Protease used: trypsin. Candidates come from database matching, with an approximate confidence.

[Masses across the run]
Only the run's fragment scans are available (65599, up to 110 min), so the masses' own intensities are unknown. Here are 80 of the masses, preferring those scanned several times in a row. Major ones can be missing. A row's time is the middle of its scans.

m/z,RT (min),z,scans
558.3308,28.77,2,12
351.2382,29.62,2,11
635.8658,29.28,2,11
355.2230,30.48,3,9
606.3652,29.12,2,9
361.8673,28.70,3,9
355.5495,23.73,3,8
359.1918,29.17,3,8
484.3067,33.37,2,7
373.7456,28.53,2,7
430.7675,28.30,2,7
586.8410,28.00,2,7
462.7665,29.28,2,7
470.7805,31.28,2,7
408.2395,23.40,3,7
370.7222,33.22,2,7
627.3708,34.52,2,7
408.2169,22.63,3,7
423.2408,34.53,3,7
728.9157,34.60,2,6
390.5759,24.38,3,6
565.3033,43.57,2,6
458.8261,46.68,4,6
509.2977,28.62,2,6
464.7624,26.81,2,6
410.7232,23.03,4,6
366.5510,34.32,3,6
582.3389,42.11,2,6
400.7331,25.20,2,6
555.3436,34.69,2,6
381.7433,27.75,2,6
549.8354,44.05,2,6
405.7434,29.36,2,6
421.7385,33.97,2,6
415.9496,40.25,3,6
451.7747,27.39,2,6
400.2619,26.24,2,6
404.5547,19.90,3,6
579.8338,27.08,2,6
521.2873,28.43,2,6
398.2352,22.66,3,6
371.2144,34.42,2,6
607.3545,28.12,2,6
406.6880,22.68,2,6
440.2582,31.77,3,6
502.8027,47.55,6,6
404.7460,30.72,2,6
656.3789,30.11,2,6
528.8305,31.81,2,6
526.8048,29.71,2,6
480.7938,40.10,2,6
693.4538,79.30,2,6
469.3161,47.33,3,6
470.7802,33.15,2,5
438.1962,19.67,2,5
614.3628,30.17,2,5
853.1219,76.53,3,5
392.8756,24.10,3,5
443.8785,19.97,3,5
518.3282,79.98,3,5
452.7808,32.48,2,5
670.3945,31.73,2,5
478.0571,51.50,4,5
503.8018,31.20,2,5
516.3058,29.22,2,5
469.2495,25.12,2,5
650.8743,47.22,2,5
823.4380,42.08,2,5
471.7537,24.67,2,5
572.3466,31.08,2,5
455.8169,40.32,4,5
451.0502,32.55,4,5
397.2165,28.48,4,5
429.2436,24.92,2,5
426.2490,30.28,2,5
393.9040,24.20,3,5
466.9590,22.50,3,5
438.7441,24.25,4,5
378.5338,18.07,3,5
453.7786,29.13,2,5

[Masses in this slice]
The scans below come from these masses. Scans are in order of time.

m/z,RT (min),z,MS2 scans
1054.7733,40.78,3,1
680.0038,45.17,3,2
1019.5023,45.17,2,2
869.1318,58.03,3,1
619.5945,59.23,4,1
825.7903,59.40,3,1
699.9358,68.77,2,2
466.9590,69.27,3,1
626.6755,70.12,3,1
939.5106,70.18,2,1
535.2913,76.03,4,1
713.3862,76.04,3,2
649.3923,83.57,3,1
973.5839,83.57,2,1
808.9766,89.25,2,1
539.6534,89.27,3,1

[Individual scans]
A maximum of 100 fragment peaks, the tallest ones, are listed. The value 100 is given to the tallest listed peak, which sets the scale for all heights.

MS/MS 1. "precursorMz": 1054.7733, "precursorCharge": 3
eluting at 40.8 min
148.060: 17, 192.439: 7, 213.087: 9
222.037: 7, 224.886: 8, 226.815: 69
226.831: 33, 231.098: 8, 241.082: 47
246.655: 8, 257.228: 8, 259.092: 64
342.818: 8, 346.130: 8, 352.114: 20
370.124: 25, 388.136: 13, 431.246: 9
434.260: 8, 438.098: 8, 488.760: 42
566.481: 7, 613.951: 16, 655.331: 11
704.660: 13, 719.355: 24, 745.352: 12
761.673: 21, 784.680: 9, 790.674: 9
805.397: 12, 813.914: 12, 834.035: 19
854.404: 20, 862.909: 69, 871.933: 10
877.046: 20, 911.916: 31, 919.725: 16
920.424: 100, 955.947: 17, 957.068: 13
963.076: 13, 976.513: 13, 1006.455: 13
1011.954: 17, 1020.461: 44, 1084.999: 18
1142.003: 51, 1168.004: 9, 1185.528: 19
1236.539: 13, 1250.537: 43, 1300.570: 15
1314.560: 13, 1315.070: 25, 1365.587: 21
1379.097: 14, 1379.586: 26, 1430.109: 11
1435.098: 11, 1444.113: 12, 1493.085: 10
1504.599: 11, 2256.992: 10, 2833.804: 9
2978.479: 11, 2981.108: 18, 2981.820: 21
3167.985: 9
What each peak is: 148.060 = y1 +E, 434.260 = b1 +[TMTpro]-E, 431.246 = b4(2+) +RRD, 976.513 = b5 +D, 488.760 = b5(2+), 719.355 = b9(2+), 805.397 = b11(2+) +TA, 862.909 = b12(2+) +D, 920.424 = b13(2+) +D, 955.947 = b14(2+) +A, 1020.461 = b15(2+) +E, 1142.003 = b18(2+) +AGD, 1185.528 = b19(2+) +S, 1314.560 = b21(2+) +EE, 1379.097 = b22(2+) +E, 259.092 = y2-H2O, 388.136 = y3-H2O, 854.404 = b12-NH3(2+), 911.916 = b13-NH3(2+), 1011.954 = b15-NH3(2+), 1435.098 = b23-NH3(2+), 213.087 = internal ET-H2O, 231.098 = internal ET, 1315.070 = b21(2+) M+1
What it could be:
#1 [TMTpro]-ERRDDFANETADDAEAGDSEEEEEE (confident)

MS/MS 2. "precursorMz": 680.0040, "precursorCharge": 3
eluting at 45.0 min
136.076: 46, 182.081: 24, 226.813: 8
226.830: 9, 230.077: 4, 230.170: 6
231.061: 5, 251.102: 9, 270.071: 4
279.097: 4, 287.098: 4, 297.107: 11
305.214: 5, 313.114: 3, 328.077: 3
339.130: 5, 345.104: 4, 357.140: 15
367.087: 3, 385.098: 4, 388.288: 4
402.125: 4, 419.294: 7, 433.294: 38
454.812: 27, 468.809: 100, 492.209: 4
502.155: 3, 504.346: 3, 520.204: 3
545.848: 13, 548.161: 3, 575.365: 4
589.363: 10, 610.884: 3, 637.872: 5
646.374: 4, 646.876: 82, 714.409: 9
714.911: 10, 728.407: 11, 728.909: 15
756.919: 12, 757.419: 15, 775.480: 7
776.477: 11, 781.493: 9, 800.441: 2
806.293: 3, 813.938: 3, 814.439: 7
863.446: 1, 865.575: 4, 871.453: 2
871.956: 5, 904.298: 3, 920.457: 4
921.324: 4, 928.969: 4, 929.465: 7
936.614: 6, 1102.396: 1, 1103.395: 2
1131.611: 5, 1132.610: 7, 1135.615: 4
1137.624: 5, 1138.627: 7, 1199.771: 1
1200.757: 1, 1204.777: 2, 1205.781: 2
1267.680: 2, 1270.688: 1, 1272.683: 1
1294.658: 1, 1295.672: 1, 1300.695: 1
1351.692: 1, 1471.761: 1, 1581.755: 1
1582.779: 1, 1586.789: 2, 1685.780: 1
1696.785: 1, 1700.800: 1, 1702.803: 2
What each peak is: 182.081 = y1 +Y, 297.107 = y2 +D, 1102.396 = y10, 865.575 = b2 +[TMTpro]-QK[TMTpro], 433.294 = b2(2+), 936.614 = b3 +A, 468.809 = b3(2+), 545.848 = b5(2+) +PG, 589.363 = b6(2+) +S, 646.876 = b7(2+) +D, 728.407 = b8(2+) +Y, 756.919 = b9(2+) +G, 813.938 = b10(2+) +N, 871.453 = b11(2+) +D, 928.969 = b12(2+) +D, 279.097 = y2-H2O, 637.872 = b7-H2O(2+), 920.457 = b12-NH3(2+), 230.077 = internal ND, 231.061 = internal DD, 287.098 = internal GND, 345.104 = internal NDD, 357.140 = internal PGSD, 402.125 = internal GNDD, 504.346 = internal K[TMTpro]A, 520.204 = internal PGSDY, 136.076 = imm. Y, 305.214 = intact tag, 728.909 = b8(2+) M+1, 757.419 = b9(2+) M+1, 929.465 = b12(2+) M+1
What it could be:
#1 [TMTpro]-QK[TMTpro]APGSDYGNDDY (confident)

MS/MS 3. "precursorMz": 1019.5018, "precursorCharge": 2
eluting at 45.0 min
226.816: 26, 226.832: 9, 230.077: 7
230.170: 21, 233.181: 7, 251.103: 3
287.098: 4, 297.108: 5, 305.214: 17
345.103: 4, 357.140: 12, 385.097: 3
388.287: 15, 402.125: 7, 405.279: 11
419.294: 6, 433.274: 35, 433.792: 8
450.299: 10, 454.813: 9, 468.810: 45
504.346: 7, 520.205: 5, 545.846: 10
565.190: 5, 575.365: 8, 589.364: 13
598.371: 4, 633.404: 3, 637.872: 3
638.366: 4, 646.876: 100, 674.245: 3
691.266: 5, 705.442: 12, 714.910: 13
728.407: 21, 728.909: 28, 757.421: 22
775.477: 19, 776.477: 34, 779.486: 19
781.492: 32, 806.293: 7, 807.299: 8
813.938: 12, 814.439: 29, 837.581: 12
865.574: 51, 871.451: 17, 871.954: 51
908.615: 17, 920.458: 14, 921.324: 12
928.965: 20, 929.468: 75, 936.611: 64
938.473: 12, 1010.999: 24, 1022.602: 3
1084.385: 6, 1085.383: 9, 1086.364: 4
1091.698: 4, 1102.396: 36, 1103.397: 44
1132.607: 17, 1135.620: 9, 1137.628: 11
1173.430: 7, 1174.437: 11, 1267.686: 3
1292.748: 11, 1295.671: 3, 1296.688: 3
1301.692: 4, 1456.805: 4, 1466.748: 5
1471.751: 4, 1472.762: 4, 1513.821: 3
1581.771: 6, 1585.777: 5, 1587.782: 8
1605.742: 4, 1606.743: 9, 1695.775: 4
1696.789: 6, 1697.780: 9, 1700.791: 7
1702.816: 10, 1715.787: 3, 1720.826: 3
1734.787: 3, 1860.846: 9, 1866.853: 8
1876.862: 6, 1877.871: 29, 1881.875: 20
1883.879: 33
The same neutral mass as scan 2, in a different charge state and at about the same time. Recurring here: that scan's b6(2+), b7(2+), b8(2+), b10(2+), b11(2+), b12(2+), y2 and y10.
What each peak is: 297.108 = y2 +DY, 1102.396 = y10, 1173.430 = y11 +A, 1605.742 = y12 +K[TMTpro], 433.274 = b1 +[TMTpro]-Q, 865.574 = b2 +K[TMTpro], 936.611 = b3 +A, 589.364 = b6(2+) +PGS, 1292.748 = b7 +D, 646.876 = b7(2+), 728.407 = b8(2+) +Y, 813.938 = b10(2+) +GN, 871.451 = b11(2+) +D, 928.965 = b12(2+) +D, 565.190 = y5-H2O, 1084.385 = y10-H2O, 637.872 = b7-H2O(2+), 638.366 = b7-NH3(2+), 920.458 = b12-NH3(2+), 405.279 = a1, 837.581 = a2, 908.615 = a3, 1010.999 = prec-NH3(2+), 287.098 = internal GND, 345.103 = internal NDD, 357.140 = internal PGSD, 402.125 = internal GNDD, 520.205 = internal PGSDY, 305.214 = intact tag, 728.909 = b8(2+) M+1, 1103.397 = y10 M+1
What it could be:
#1 [TMTpro]-QK[TMTpro]APGSDYGNDDY (confident)

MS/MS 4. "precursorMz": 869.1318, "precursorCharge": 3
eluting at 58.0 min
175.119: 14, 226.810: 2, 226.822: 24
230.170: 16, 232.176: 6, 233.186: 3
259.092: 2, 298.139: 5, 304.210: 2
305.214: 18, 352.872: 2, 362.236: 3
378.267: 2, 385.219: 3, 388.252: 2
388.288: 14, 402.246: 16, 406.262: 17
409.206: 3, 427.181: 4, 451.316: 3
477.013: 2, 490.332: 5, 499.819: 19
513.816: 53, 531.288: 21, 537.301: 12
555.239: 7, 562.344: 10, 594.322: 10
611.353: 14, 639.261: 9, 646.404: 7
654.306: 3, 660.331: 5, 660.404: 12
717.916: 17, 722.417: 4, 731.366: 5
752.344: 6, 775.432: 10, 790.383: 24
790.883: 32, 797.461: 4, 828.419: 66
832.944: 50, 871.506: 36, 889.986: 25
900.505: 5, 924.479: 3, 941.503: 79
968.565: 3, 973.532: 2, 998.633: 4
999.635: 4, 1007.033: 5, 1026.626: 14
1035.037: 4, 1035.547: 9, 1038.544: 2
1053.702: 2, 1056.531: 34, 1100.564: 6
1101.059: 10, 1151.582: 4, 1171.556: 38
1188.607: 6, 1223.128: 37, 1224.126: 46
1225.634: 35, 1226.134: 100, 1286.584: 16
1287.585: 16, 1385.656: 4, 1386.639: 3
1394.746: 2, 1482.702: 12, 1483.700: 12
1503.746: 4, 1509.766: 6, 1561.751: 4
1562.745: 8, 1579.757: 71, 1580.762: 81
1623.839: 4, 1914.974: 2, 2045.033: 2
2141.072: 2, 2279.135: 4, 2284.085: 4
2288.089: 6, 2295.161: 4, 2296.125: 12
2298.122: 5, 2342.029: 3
What each peak is: 175.119 = y1 +R, 402.246 = y3 +QV, 531.288 = y4 +E, 660.331 = y5 +E, 731.366 = y6 +A, 828.419 = y7 +P, 941.503 = y8 +I, 1056.531 = y9 +D, 1171.556 = y10 +D, 1286.584 = y11 +D, 1385.656 = y12 +V, 1482.702 = y13 +P, 1579.757 = y14 +P, 790.383 = y14(2+), 1035.037 = y16(2+) +GK[TMTpro], 1100.564 = y17(2+) +M, 406.262 = b1 +[TMTpro]-T, 537.301 = b2 +M, 594.322 = b3 +G, 1026.626 = b4 +K[TMTpro], 513.816 = b4(2+), 562.344 = b5(2+) +P, 660.404 = b7(2+) +PV, 717.916 = b8(2+) +D, 775.432 = b9(2+) +D, 832.944 = b10(2+) +D, 973.532 = b13(2+) +IPA, 385.219 = y3-NH3, 924.479 = y8-NH3, 1561.751 = y14-H2O, 1562.745 = y14-NH3, 378.267 = a1, 998.633 = a4, 259.092 = internal EE, 298.139 = internal PAE, 409.206 = internal PPVD, 427.181 = internal PVDD, 490.332 = internal GK[TMTpro], 555.239 = internal PAEEQ, 639.261 = internal PPVDDD, 654.306 = internal PAEEQV, 305.214 = intact tag, 790.883 = y14(2+) M+1, 999.635 = a4 M+1, 1035.547 = y16(2+) M+1, 1101.059 = y17(2+) M+1, 1287.585 = y11 M+1, 1483.700 = y13 M+1, 1580.762 = y14 M+1
What it could be:
#1 [TMTpro]-TMGK[TMTpro]PPVDDDIPAEEQVR (confident)

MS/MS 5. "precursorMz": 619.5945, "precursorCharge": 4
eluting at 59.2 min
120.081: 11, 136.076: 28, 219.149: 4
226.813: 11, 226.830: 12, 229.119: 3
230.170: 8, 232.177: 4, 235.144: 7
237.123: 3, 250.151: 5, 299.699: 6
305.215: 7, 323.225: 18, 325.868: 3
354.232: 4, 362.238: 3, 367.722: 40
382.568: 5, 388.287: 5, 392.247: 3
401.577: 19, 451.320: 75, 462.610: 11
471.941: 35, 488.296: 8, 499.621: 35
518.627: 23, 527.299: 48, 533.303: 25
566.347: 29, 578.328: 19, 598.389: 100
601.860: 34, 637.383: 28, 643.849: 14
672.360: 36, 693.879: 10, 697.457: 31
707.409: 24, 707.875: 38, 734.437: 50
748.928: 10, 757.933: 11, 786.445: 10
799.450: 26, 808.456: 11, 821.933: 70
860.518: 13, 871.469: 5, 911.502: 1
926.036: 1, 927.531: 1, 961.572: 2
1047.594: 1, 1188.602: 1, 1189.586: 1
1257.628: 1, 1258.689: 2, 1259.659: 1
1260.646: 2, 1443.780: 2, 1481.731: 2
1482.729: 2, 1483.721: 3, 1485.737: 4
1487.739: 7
What each peak is: 451.320 = y1 +K[TMTpro], 566.347 = y2 +D, 637.383 = y3 +A, 734.437 = y4 +P, 367.722 = y4(2+), 392.247 = b1 +[TMTpro]-S, 578.328 = b5(2+), 643.849 = b6(2+) +M, 672.360 = b7(2+) +G, 707.875 = b8(2+) +A, 821.933 = b10(2+) +ID, 871.469 = b11(2+) +V, 305.215 = intact tag
What it could be:
#1 [TMTpro]-SEK[TMTpro]DSMGAIDVPADK[TMTpro] (confident)

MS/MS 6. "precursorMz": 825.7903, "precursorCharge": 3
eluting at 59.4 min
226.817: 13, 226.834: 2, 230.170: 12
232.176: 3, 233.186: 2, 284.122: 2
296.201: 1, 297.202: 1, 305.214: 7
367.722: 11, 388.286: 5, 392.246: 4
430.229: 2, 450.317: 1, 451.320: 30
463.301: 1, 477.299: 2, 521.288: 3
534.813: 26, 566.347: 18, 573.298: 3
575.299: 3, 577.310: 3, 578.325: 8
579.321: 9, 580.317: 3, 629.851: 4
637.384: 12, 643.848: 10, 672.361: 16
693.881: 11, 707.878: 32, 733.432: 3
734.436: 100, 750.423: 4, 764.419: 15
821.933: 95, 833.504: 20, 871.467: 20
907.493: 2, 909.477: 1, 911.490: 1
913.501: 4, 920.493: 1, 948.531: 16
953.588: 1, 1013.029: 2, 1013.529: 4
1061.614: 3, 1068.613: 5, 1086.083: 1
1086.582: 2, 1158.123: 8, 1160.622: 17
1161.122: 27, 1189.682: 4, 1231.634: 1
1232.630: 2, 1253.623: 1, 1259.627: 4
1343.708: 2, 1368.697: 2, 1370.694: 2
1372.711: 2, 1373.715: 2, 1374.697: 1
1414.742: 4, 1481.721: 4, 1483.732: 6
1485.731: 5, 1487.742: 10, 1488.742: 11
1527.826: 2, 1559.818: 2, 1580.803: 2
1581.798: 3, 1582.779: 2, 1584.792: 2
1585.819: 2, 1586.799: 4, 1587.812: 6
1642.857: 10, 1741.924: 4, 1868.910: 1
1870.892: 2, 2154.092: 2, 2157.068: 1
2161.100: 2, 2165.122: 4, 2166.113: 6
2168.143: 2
Same neutral mass as scan 5, in a different charge state and at about the same time. The peaks in common include that scan's b8(2+), b10(2+), b11(2+), y1, y2, y3, y4 and y4(2+).
What each peak is: 451.320 = y1 +K[TMTpro], 566.347 = y2 +D, 637.384 = y3 +A, 734.436 = y4 +P, 367.722 = y4(2+), 833.504 = y5 +V, 948.531 = y6 +D, 1061.614 = y7 +I, 1189.682 = y9 +GA, 392.246 = b1 +[TMTpro]-S, 521.288 = b2 +E, 953.588 = b3 +K[TMTpro], 477.299 = b3(2+), 1068.613 = b4 +D, 534.813 = b4(2+), 578.325 = b5(2+) +S, 643.848 = b6(2+) +M, 1343.708 = b7 +G, 672.361 = b7(2+), 1414.742 = b8 +A, 707.878 = b8(2+), 1527.826 = b9 +I, 764.419 = b9(2+), 1642.857 = b10 +D, 821.933 = b10(2+), 1741.924 = b11 +V, 871.467 = b11(2+), 1013.029 = b14(2+) +PAD, 284.122 = internal PAD, 305.214 = intact tag, 1013.529 = b14(2+) M+1
What it could be:
#1 [TMTpro]-SEK[TMTpro]DSMGAIDVPADK[TMTpro] (confident)

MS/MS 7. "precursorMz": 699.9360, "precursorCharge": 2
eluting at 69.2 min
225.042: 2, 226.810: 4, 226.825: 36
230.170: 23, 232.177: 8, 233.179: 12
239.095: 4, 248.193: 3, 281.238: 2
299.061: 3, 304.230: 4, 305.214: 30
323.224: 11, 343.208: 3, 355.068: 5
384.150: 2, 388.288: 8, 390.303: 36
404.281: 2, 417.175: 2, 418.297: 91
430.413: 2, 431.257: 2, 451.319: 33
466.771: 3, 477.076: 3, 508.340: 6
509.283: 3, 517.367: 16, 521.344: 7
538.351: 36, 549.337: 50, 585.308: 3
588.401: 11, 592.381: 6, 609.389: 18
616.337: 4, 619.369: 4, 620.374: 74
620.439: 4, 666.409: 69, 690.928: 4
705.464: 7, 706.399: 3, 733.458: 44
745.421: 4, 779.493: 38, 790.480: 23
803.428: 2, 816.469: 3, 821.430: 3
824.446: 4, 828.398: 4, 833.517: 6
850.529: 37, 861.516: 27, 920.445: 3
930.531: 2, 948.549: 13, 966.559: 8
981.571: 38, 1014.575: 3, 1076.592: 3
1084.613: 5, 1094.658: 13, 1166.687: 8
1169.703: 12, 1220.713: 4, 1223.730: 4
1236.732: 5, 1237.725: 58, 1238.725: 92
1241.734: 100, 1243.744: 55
What each peak is: 451.319 = y1 +K[TMTpro], 538.351 = y2 +S, 609.389 = y3 +A, 666.409 = y4 +G, 779.493 = y5 +L, 850.529 = y6 +A, 981.571 = y7 +M, 418.297 = b1 +[TMTpro]-L, 549.337 = b2 +M, 620.374 = b3 +A, 733.458 = b4 +L, 790.480 = b5 +G, 861.516 = b6 +A, 948.549 = b7 +S, 930.531 = b7-H2O, 390.303 = a1, 521.344 = a2, 592.381 = a3, 705.464 = a4, 833.517 = a6, 690.928 = prec-H2O(2+), 305.214 = intact tag
What it could be:
#1 [TMTpro]-LMALGASK[TMTpro] (confident)

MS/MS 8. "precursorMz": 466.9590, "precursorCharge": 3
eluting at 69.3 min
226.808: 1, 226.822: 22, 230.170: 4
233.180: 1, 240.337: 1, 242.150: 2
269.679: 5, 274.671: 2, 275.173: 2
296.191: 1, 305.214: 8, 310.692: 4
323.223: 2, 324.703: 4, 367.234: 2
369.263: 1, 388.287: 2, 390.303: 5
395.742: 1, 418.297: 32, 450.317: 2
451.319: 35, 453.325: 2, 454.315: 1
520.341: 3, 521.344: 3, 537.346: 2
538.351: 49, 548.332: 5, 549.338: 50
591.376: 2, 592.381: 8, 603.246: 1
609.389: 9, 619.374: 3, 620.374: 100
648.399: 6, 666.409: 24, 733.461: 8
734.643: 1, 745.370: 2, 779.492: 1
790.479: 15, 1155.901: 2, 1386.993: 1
The same neutral mass as scan 7, in a different charge state and at about the same time. Shared peaks include scan 7's b3, b4, b5, y1, y2, y3, y4 and y5.
What each peak is: 451.319 = y1 +K[TMTpro], 538.351 = y2 +S, 269.679 = y2(2+), 609.389 = y3 +A, 666.409 = y4 +G, 779.492 = y5 +L, 418.297 = b1 +[TMTpro]-L, 549.338 = b2 +M, 620.374 = b3 +A, 733.461 = b4 +L, 790.479 = b5 +G, 520.341 = y2-H2O, 591.376 = y3-H2O, 296.191 = y3-H2O(2+), 648.399 = y4-H2O, 324.703 = y4-H2O(2+), 390.303 = a1, 521.344 = a2, 592.381 = a3, 242.150 = internal ALG, 305.214 = intact tag
What it could be:
#1 [TMTpro]-LMALGASK[TMTpro] (confident)

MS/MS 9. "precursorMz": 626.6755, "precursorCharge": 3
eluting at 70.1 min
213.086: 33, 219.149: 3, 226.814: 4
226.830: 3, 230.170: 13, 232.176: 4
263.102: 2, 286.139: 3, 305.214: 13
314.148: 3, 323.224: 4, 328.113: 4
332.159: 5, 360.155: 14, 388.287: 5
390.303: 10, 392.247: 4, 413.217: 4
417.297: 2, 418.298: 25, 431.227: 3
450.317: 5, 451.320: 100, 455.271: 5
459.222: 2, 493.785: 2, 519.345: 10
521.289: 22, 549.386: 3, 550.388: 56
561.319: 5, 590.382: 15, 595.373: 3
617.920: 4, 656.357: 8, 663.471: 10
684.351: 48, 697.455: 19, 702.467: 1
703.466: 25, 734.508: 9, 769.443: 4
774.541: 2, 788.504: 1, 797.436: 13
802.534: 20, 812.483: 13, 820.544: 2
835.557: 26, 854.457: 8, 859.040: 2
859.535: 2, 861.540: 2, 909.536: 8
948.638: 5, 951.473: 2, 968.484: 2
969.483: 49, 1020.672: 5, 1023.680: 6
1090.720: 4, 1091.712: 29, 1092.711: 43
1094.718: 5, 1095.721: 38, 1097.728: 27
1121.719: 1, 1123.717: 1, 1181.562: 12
What each peak is: 451.320 = y1 +K[TMTpro], 550.388 = y2 +V, 697.455 = y3 +F, 812.483 = y4 +D, 909.536 = y5 +P, 455.271 = y5(2+), 392.247 = b1 +[TMTpro]-S, 521.289 = b2 +E, 684.351 = b3 +Y, 797.436 = b4 +L, 854.457 = b5 +G, 969.483 = b6 +D, 1181.562 = b8 +PD, 951.473 = b6-H2O, 656.357 = a3, 769.443 = a4, 213.086 = internal DP, 263.102 = internal DF, 286.139 = internal LGD, 328.113 = internal DPD, 360.155 = internal PDF, 459.222 = internal PDFV, 305.214 = intact tag
What it could be:
#1 [TMTpro]-SEYLGDPDFVK[TMTpro] (confident)

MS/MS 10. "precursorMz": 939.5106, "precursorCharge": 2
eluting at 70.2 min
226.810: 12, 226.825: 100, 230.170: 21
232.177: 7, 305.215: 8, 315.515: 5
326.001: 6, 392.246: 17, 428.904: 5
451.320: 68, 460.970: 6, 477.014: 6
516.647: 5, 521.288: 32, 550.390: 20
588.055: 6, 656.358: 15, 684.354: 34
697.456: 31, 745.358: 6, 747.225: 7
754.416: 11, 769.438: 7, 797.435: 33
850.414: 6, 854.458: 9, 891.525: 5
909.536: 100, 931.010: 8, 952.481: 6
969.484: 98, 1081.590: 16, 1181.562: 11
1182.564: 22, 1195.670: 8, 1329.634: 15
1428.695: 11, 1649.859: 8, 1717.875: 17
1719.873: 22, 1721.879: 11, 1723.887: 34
Same neutral mass as scan 9, at another charge and at about the same time. The peaks in common include that scan's b4, b5, b6, b8, y1, y2, y3 and y5.
What each peak is: 451.320 = y1 +K[TMTpro], 550.390 = y2 +V, 697.456 = y3 +F, 909.536 = y5 +PD, 1081.590 = y7 +GD, 392.246 = b1 +[TMTpro]-S, 521.288 = b2 +E, 684.354 = b3 +Y, 797.435 = b4 +L, 854.458 = b5 +G, 969.484 = b6 +D, 1181.562 = b8 +PD, 891.525 = y5-H2O, 656.358 = a3, 769.438 = a4, 305.215 = intact tag
What it could be:
#1 [TMTpro]-SEYLGDPDFVK[TMTpro] (confident)

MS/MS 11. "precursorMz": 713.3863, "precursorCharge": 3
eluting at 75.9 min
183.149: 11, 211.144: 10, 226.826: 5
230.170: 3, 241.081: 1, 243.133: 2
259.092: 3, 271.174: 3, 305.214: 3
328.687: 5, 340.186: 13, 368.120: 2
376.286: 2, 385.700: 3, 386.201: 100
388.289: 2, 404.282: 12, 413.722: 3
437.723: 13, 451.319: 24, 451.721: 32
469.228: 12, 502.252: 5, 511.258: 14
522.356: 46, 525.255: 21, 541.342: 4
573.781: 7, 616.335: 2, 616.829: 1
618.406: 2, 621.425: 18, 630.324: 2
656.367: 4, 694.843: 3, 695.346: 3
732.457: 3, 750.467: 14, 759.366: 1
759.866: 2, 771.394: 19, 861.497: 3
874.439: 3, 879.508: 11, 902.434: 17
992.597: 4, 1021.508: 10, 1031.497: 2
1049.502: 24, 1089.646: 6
What each peak is: 451.319 = y1 +K[TMTpro], 522.356 = y2 +A, 621.425 = y3 +V, 750.467 = y4 +E, 879.508 = y5 +E, 992.597 = y6 +L, 1089.646 = y7 +P, 404.282 = b1 +[TMTpro]-V, 541.342 = b2 +H, 271.174 = b2(2+), 656.367 = b3 +D, 328.687 = b3(2+), 771.394 = b4 +D, 386.201 = b4(2+), 902.434 = b5 +M, 451.721 = b5(2+), 1049.502 = b6 +F, 525.255 = b6(2+), 573.781 = b7(2+) +P, 630.324 = b8(2+) +L, 694.843 = b9(2+) +E, 759.366 = b10(2+) +E, 732.457 = y4-H2O, 861.497 = y5-H2O, 1031.497 = b6-H2O, 376.286 = a1, 874.439 = a5, 1021.508 = a6, 183.149 = internal PL-CO, 211.144 = internal PL, 241.081 = internal EE-H2O, 243.133 = internal LE, 259.092 = internal EE, 340.186 = internal PLE, 368.120 = internal HDD, 469.228 = internal PLEE, 305.214 = intact tag, 695.346 = b9(2+) M+1, 759.866 = b10(2+) M+1
What it could be:
#1 [TMTpro]-VHDDMFPLEEVAK[TMTpro] (confident)

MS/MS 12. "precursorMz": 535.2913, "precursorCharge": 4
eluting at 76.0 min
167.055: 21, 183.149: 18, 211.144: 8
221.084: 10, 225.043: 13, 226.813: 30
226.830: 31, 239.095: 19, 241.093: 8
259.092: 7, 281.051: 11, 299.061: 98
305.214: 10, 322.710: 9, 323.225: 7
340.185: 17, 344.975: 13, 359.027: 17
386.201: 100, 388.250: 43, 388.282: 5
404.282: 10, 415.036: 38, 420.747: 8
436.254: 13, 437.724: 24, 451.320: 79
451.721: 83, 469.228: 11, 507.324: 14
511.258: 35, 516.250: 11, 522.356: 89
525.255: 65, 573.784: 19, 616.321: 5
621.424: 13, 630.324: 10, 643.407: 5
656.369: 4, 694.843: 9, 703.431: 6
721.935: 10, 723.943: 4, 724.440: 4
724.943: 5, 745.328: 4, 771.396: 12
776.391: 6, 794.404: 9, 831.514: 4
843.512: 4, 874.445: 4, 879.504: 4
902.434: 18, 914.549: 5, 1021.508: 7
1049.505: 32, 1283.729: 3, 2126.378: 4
The same neutral mass as scan 11, in a different charge state and at about the same time. Recurring here: that scan's b6(2+), b7(2+), b8(2+), b9(2+), y1, y2, y3 and y5.
What each peak is: 451.320 = y1 +K[TMTpro], 522.356 = y2 +A, 621.424 = y3 +V, 879.504 = y5 +EE, 404.282 = b1 +[TMTpro]-V, 656.369 = b3 +HD, 771.396 = b4 +D, 386.201 = b4(2+), 902.434 = b5 +M, 451.721 = b5(2+), 1049.505 = b6 +F, 525.255 = b6(2+), 573.784 = b7(2+) +P, 630.324 = b8(2+) +L, 694.843 = b9(2+) +E, 516.250 = b6-H2O(2+), 874.445 = a5, 1021.508 = a6, 183.149 = internal PL-CO, 211.144 = internal PL, 259.092 = internal EE, 340.185 = internal PLE, 469.228 = internal PLEE, 305.214 = intact tag
What it could be:
#1 [TMTpro]-VHDDMFPLEEVAK[TMTpro] (confident)

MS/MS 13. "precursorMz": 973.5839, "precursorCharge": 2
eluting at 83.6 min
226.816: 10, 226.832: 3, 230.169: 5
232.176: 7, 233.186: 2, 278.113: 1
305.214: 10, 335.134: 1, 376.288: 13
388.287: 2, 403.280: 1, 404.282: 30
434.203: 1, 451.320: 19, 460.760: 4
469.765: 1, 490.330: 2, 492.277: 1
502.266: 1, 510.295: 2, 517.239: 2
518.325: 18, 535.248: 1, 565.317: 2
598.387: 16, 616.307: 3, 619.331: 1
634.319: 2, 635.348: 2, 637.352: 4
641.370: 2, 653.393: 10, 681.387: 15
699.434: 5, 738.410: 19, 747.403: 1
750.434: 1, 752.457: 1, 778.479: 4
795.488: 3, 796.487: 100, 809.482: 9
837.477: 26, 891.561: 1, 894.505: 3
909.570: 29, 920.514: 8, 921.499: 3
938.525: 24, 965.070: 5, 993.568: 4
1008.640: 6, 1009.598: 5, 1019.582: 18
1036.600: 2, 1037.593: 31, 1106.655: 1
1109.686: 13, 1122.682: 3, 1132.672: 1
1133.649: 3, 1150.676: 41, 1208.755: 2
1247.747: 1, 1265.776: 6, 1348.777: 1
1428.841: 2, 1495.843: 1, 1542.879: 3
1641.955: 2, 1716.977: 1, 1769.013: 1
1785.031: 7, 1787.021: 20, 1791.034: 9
What each peak is: 451.320 = y1 +K[TMTpro], 598.387 = y2 +F, 699.434 = y3 +T, 796.487 = y4 +P, 909.570 = y5 +L, 1008.640 = y6 +V, 1109.686 = y7 +T, 1208.755 = y8 +V, 1265.776 = y9 +G, 1428.841 = y10 +Y, 1542.879 = y11 +N, 404.282 = b1 +[TMTpro]-V, 518.325 = b2 +N, 681.387 = b3 +Y, 738.410 = b4 +G, 837.477 = b5 +V, 938.525 = b6 +T, 1037.593 = b7 +V, 1150.676 = b8 +L, 1348.777 = b10 +PT, 1495.843 = b11 +F, 778.479 = y4-H2O, 891.561 = y5-H2O, 920.514 = b6-H2O, 921.499 = b6-NH3, 1019.582 = b7-H2O, 1132.672 = b8-H2O, 1133.649 = b8-NH3, 376.288 = a1, 490.330 = a2, 653.393 = a3, 809.482 = a5, 1009.598 = a7, 1122.682 = a8, 965.070 = prec-NH3(2+), 278.113 = internal NY, 335.134 = internal NYG, 434.203 = internal NYGV, 305.214 = intact tag
What it could be:
#1 [TMTpro]-VNYGVTVLPTFK[TMTpro] (confident)

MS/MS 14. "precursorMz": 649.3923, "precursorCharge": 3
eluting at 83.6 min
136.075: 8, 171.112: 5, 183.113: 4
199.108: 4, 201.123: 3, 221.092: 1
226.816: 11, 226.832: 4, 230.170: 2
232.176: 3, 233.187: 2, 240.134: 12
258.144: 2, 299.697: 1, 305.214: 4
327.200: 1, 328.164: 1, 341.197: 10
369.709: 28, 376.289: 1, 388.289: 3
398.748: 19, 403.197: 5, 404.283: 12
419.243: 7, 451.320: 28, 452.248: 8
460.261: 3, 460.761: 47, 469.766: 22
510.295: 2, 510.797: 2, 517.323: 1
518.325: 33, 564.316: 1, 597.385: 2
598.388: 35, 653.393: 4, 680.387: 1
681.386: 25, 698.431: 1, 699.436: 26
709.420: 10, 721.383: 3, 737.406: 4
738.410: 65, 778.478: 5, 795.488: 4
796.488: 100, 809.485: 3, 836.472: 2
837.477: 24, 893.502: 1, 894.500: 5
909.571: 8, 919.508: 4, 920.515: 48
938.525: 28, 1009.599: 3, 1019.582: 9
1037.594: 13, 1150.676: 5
Same neutral mass as scan 13, in a different charge state and at about the same time. Recurring here: scan 13's b6, b7, b8, y1, y2, y3, y4 and y5.
What each peak is: 451.320 = y1 +K[TMTpro], 598.388 = y2 +F, 299.697 = y2(2+), 699.436 = y3 +T, 796.488 = y4 +P, 398.748 = y4(2+), 909.571 = y5 +L, 404.283 = b1 +[TMTpro]-V, 518.325 = b2 +N, 681.386 = b3 +Y, 738.410 = b4 +G, 837.477 = b5 +V, 938.525 = b6 +T, 1037.594 = b7 +V, 1150.676 = b8 +L, 778.478 = y4-H2O, 721.383 = b4-NH3, 920.515 = b6-H2O, 1019.582 = b7-H2O, 376.289 = a1, 653.393 = a3, 809.485 = a5, 1009.599 = a7, 171.112 = internal PT-CO, 183.113 = internal VT-H2O, 199.108 = internal PT, 201.123 = internal VT, 221.092 = internal YG, 240.134 = internal GVT-H2O, 258.144 = internal GVT, 136.075 = imm. Y, 305.214 = intact tag
What it could be:
#1 [TMTpro]-VNYGVTVLPTFK[TMTpro] (confident)

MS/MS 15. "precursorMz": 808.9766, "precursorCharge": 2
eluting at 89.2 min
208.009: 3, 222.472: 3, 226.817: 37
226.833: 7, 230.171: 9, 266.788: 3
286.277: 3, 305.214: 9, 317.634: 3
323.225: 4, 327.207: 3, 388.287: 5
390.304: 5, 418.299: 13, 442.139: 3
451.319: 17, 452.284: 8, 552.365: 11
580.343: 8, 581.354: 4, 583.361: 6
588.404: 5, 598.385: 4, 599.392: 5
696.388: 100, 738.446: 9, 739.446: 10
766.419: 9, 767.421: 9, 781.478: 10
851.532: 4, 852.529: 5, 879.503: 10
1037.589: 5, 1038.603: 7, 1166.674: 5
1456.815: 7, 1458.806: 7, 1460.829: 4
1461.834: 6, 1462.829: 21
What each peak is: 451.319 = y1 +K[TMTpro], 552.365 = y2 +T, 738.446 = y3 +W, 851.532 = y4 +L, 452.284 = b1 +[TMTpro]-F, 580.343 = b3 +GA, 766.419 = b4 +W, 879.503 = b5 +L, 305.214 = intact tag
What it could be:
#1 [TMTpro]-FGAWLWTK[TMTpro] (confident)

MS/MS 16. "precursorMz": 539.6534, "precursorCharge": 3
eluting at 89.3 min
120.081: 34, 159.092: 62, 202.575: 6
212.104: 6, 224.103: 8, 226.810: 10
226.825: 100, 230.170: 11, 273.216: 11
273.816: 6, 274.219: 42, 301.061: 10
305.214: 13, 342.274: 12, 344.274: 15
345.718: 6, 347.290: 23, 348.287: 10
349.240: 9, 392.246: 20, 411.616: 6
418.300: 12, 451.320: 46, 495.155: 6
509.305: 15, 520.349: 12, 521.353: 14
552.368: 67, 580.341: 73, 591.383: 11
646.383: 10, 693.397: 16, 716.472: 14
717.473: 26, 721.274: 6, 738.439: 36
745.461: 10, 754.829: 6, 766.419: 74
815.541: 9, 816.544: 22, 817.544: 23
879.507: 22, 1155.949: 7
The same neutral mass as scan 15, at another charge and at about the same time. The peaks in common include that scan's b3, b4, b5, y1 and y2.
What each peak is: 451.320 = y1 +K[TMTpro], 552.368 = y2 +T, 509.305 = b2 +[TMTpro]-FG, 580.341 = b3 +A, 766.419 = b4 +W, 879.507 = b5 +L, 120.081 = imm. F, 159.092 = imm. W, 305.214 = intact tag
What it could be:
#1 [TMTpro]-FGAWLWTK[TMTpro] (confident)

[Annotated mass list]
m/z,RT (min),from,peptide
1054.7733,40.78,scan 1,[TMTpro]-ERRDDFANETADDAEAGDSEEEEEE
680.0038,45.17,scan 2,[TMTpro]-QK[TMTpro]APGSDYGNDDY
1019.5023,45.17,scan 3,[TMTpro]-QK[TMTpro]APGSDYGNDDY
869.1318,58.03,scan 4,[TMTpro]-TMGK[TMTpro]PPVDDDIPAEEQVR
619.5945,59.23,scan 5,[TMTpro]-SEK[TMTpro]DSMGAIDVPADK[TMTpro]
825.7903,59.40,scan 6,[TMTpro]-SEK[TMTpro]DSMGAIDVPADK[TMTpro]
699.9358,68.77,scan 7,[TMTpro]-LMALGASK[TMTpro]
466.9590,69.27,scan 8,[TMTpro]-LMALGASK[TMTpro]
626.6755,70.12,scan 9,[TMTpro]-SEYLGDPDFVK[TMTpro]
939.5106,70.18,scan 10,[TMTpro]-SEYLGDPDFVK[TMTpro]
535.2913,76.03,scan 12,[TMTpro]-VHDDMFPLEEVAK[TMTpro]
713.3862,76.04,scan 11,[TMTpro]-VHDDMFPLEEVAK[TMTpro]
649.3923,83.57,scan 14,[TMTpro]-VNYGVTVLPTFK[TMTpro]
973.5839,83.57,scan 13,[TMTpro]-VNYGVTVLPTFK[TMTpro]
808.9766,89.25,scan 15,[TMTpro]-FGAWLWTK[TMTpro]
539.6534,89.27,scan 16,[TMTpro]-FGAWLWTK[TMTpro]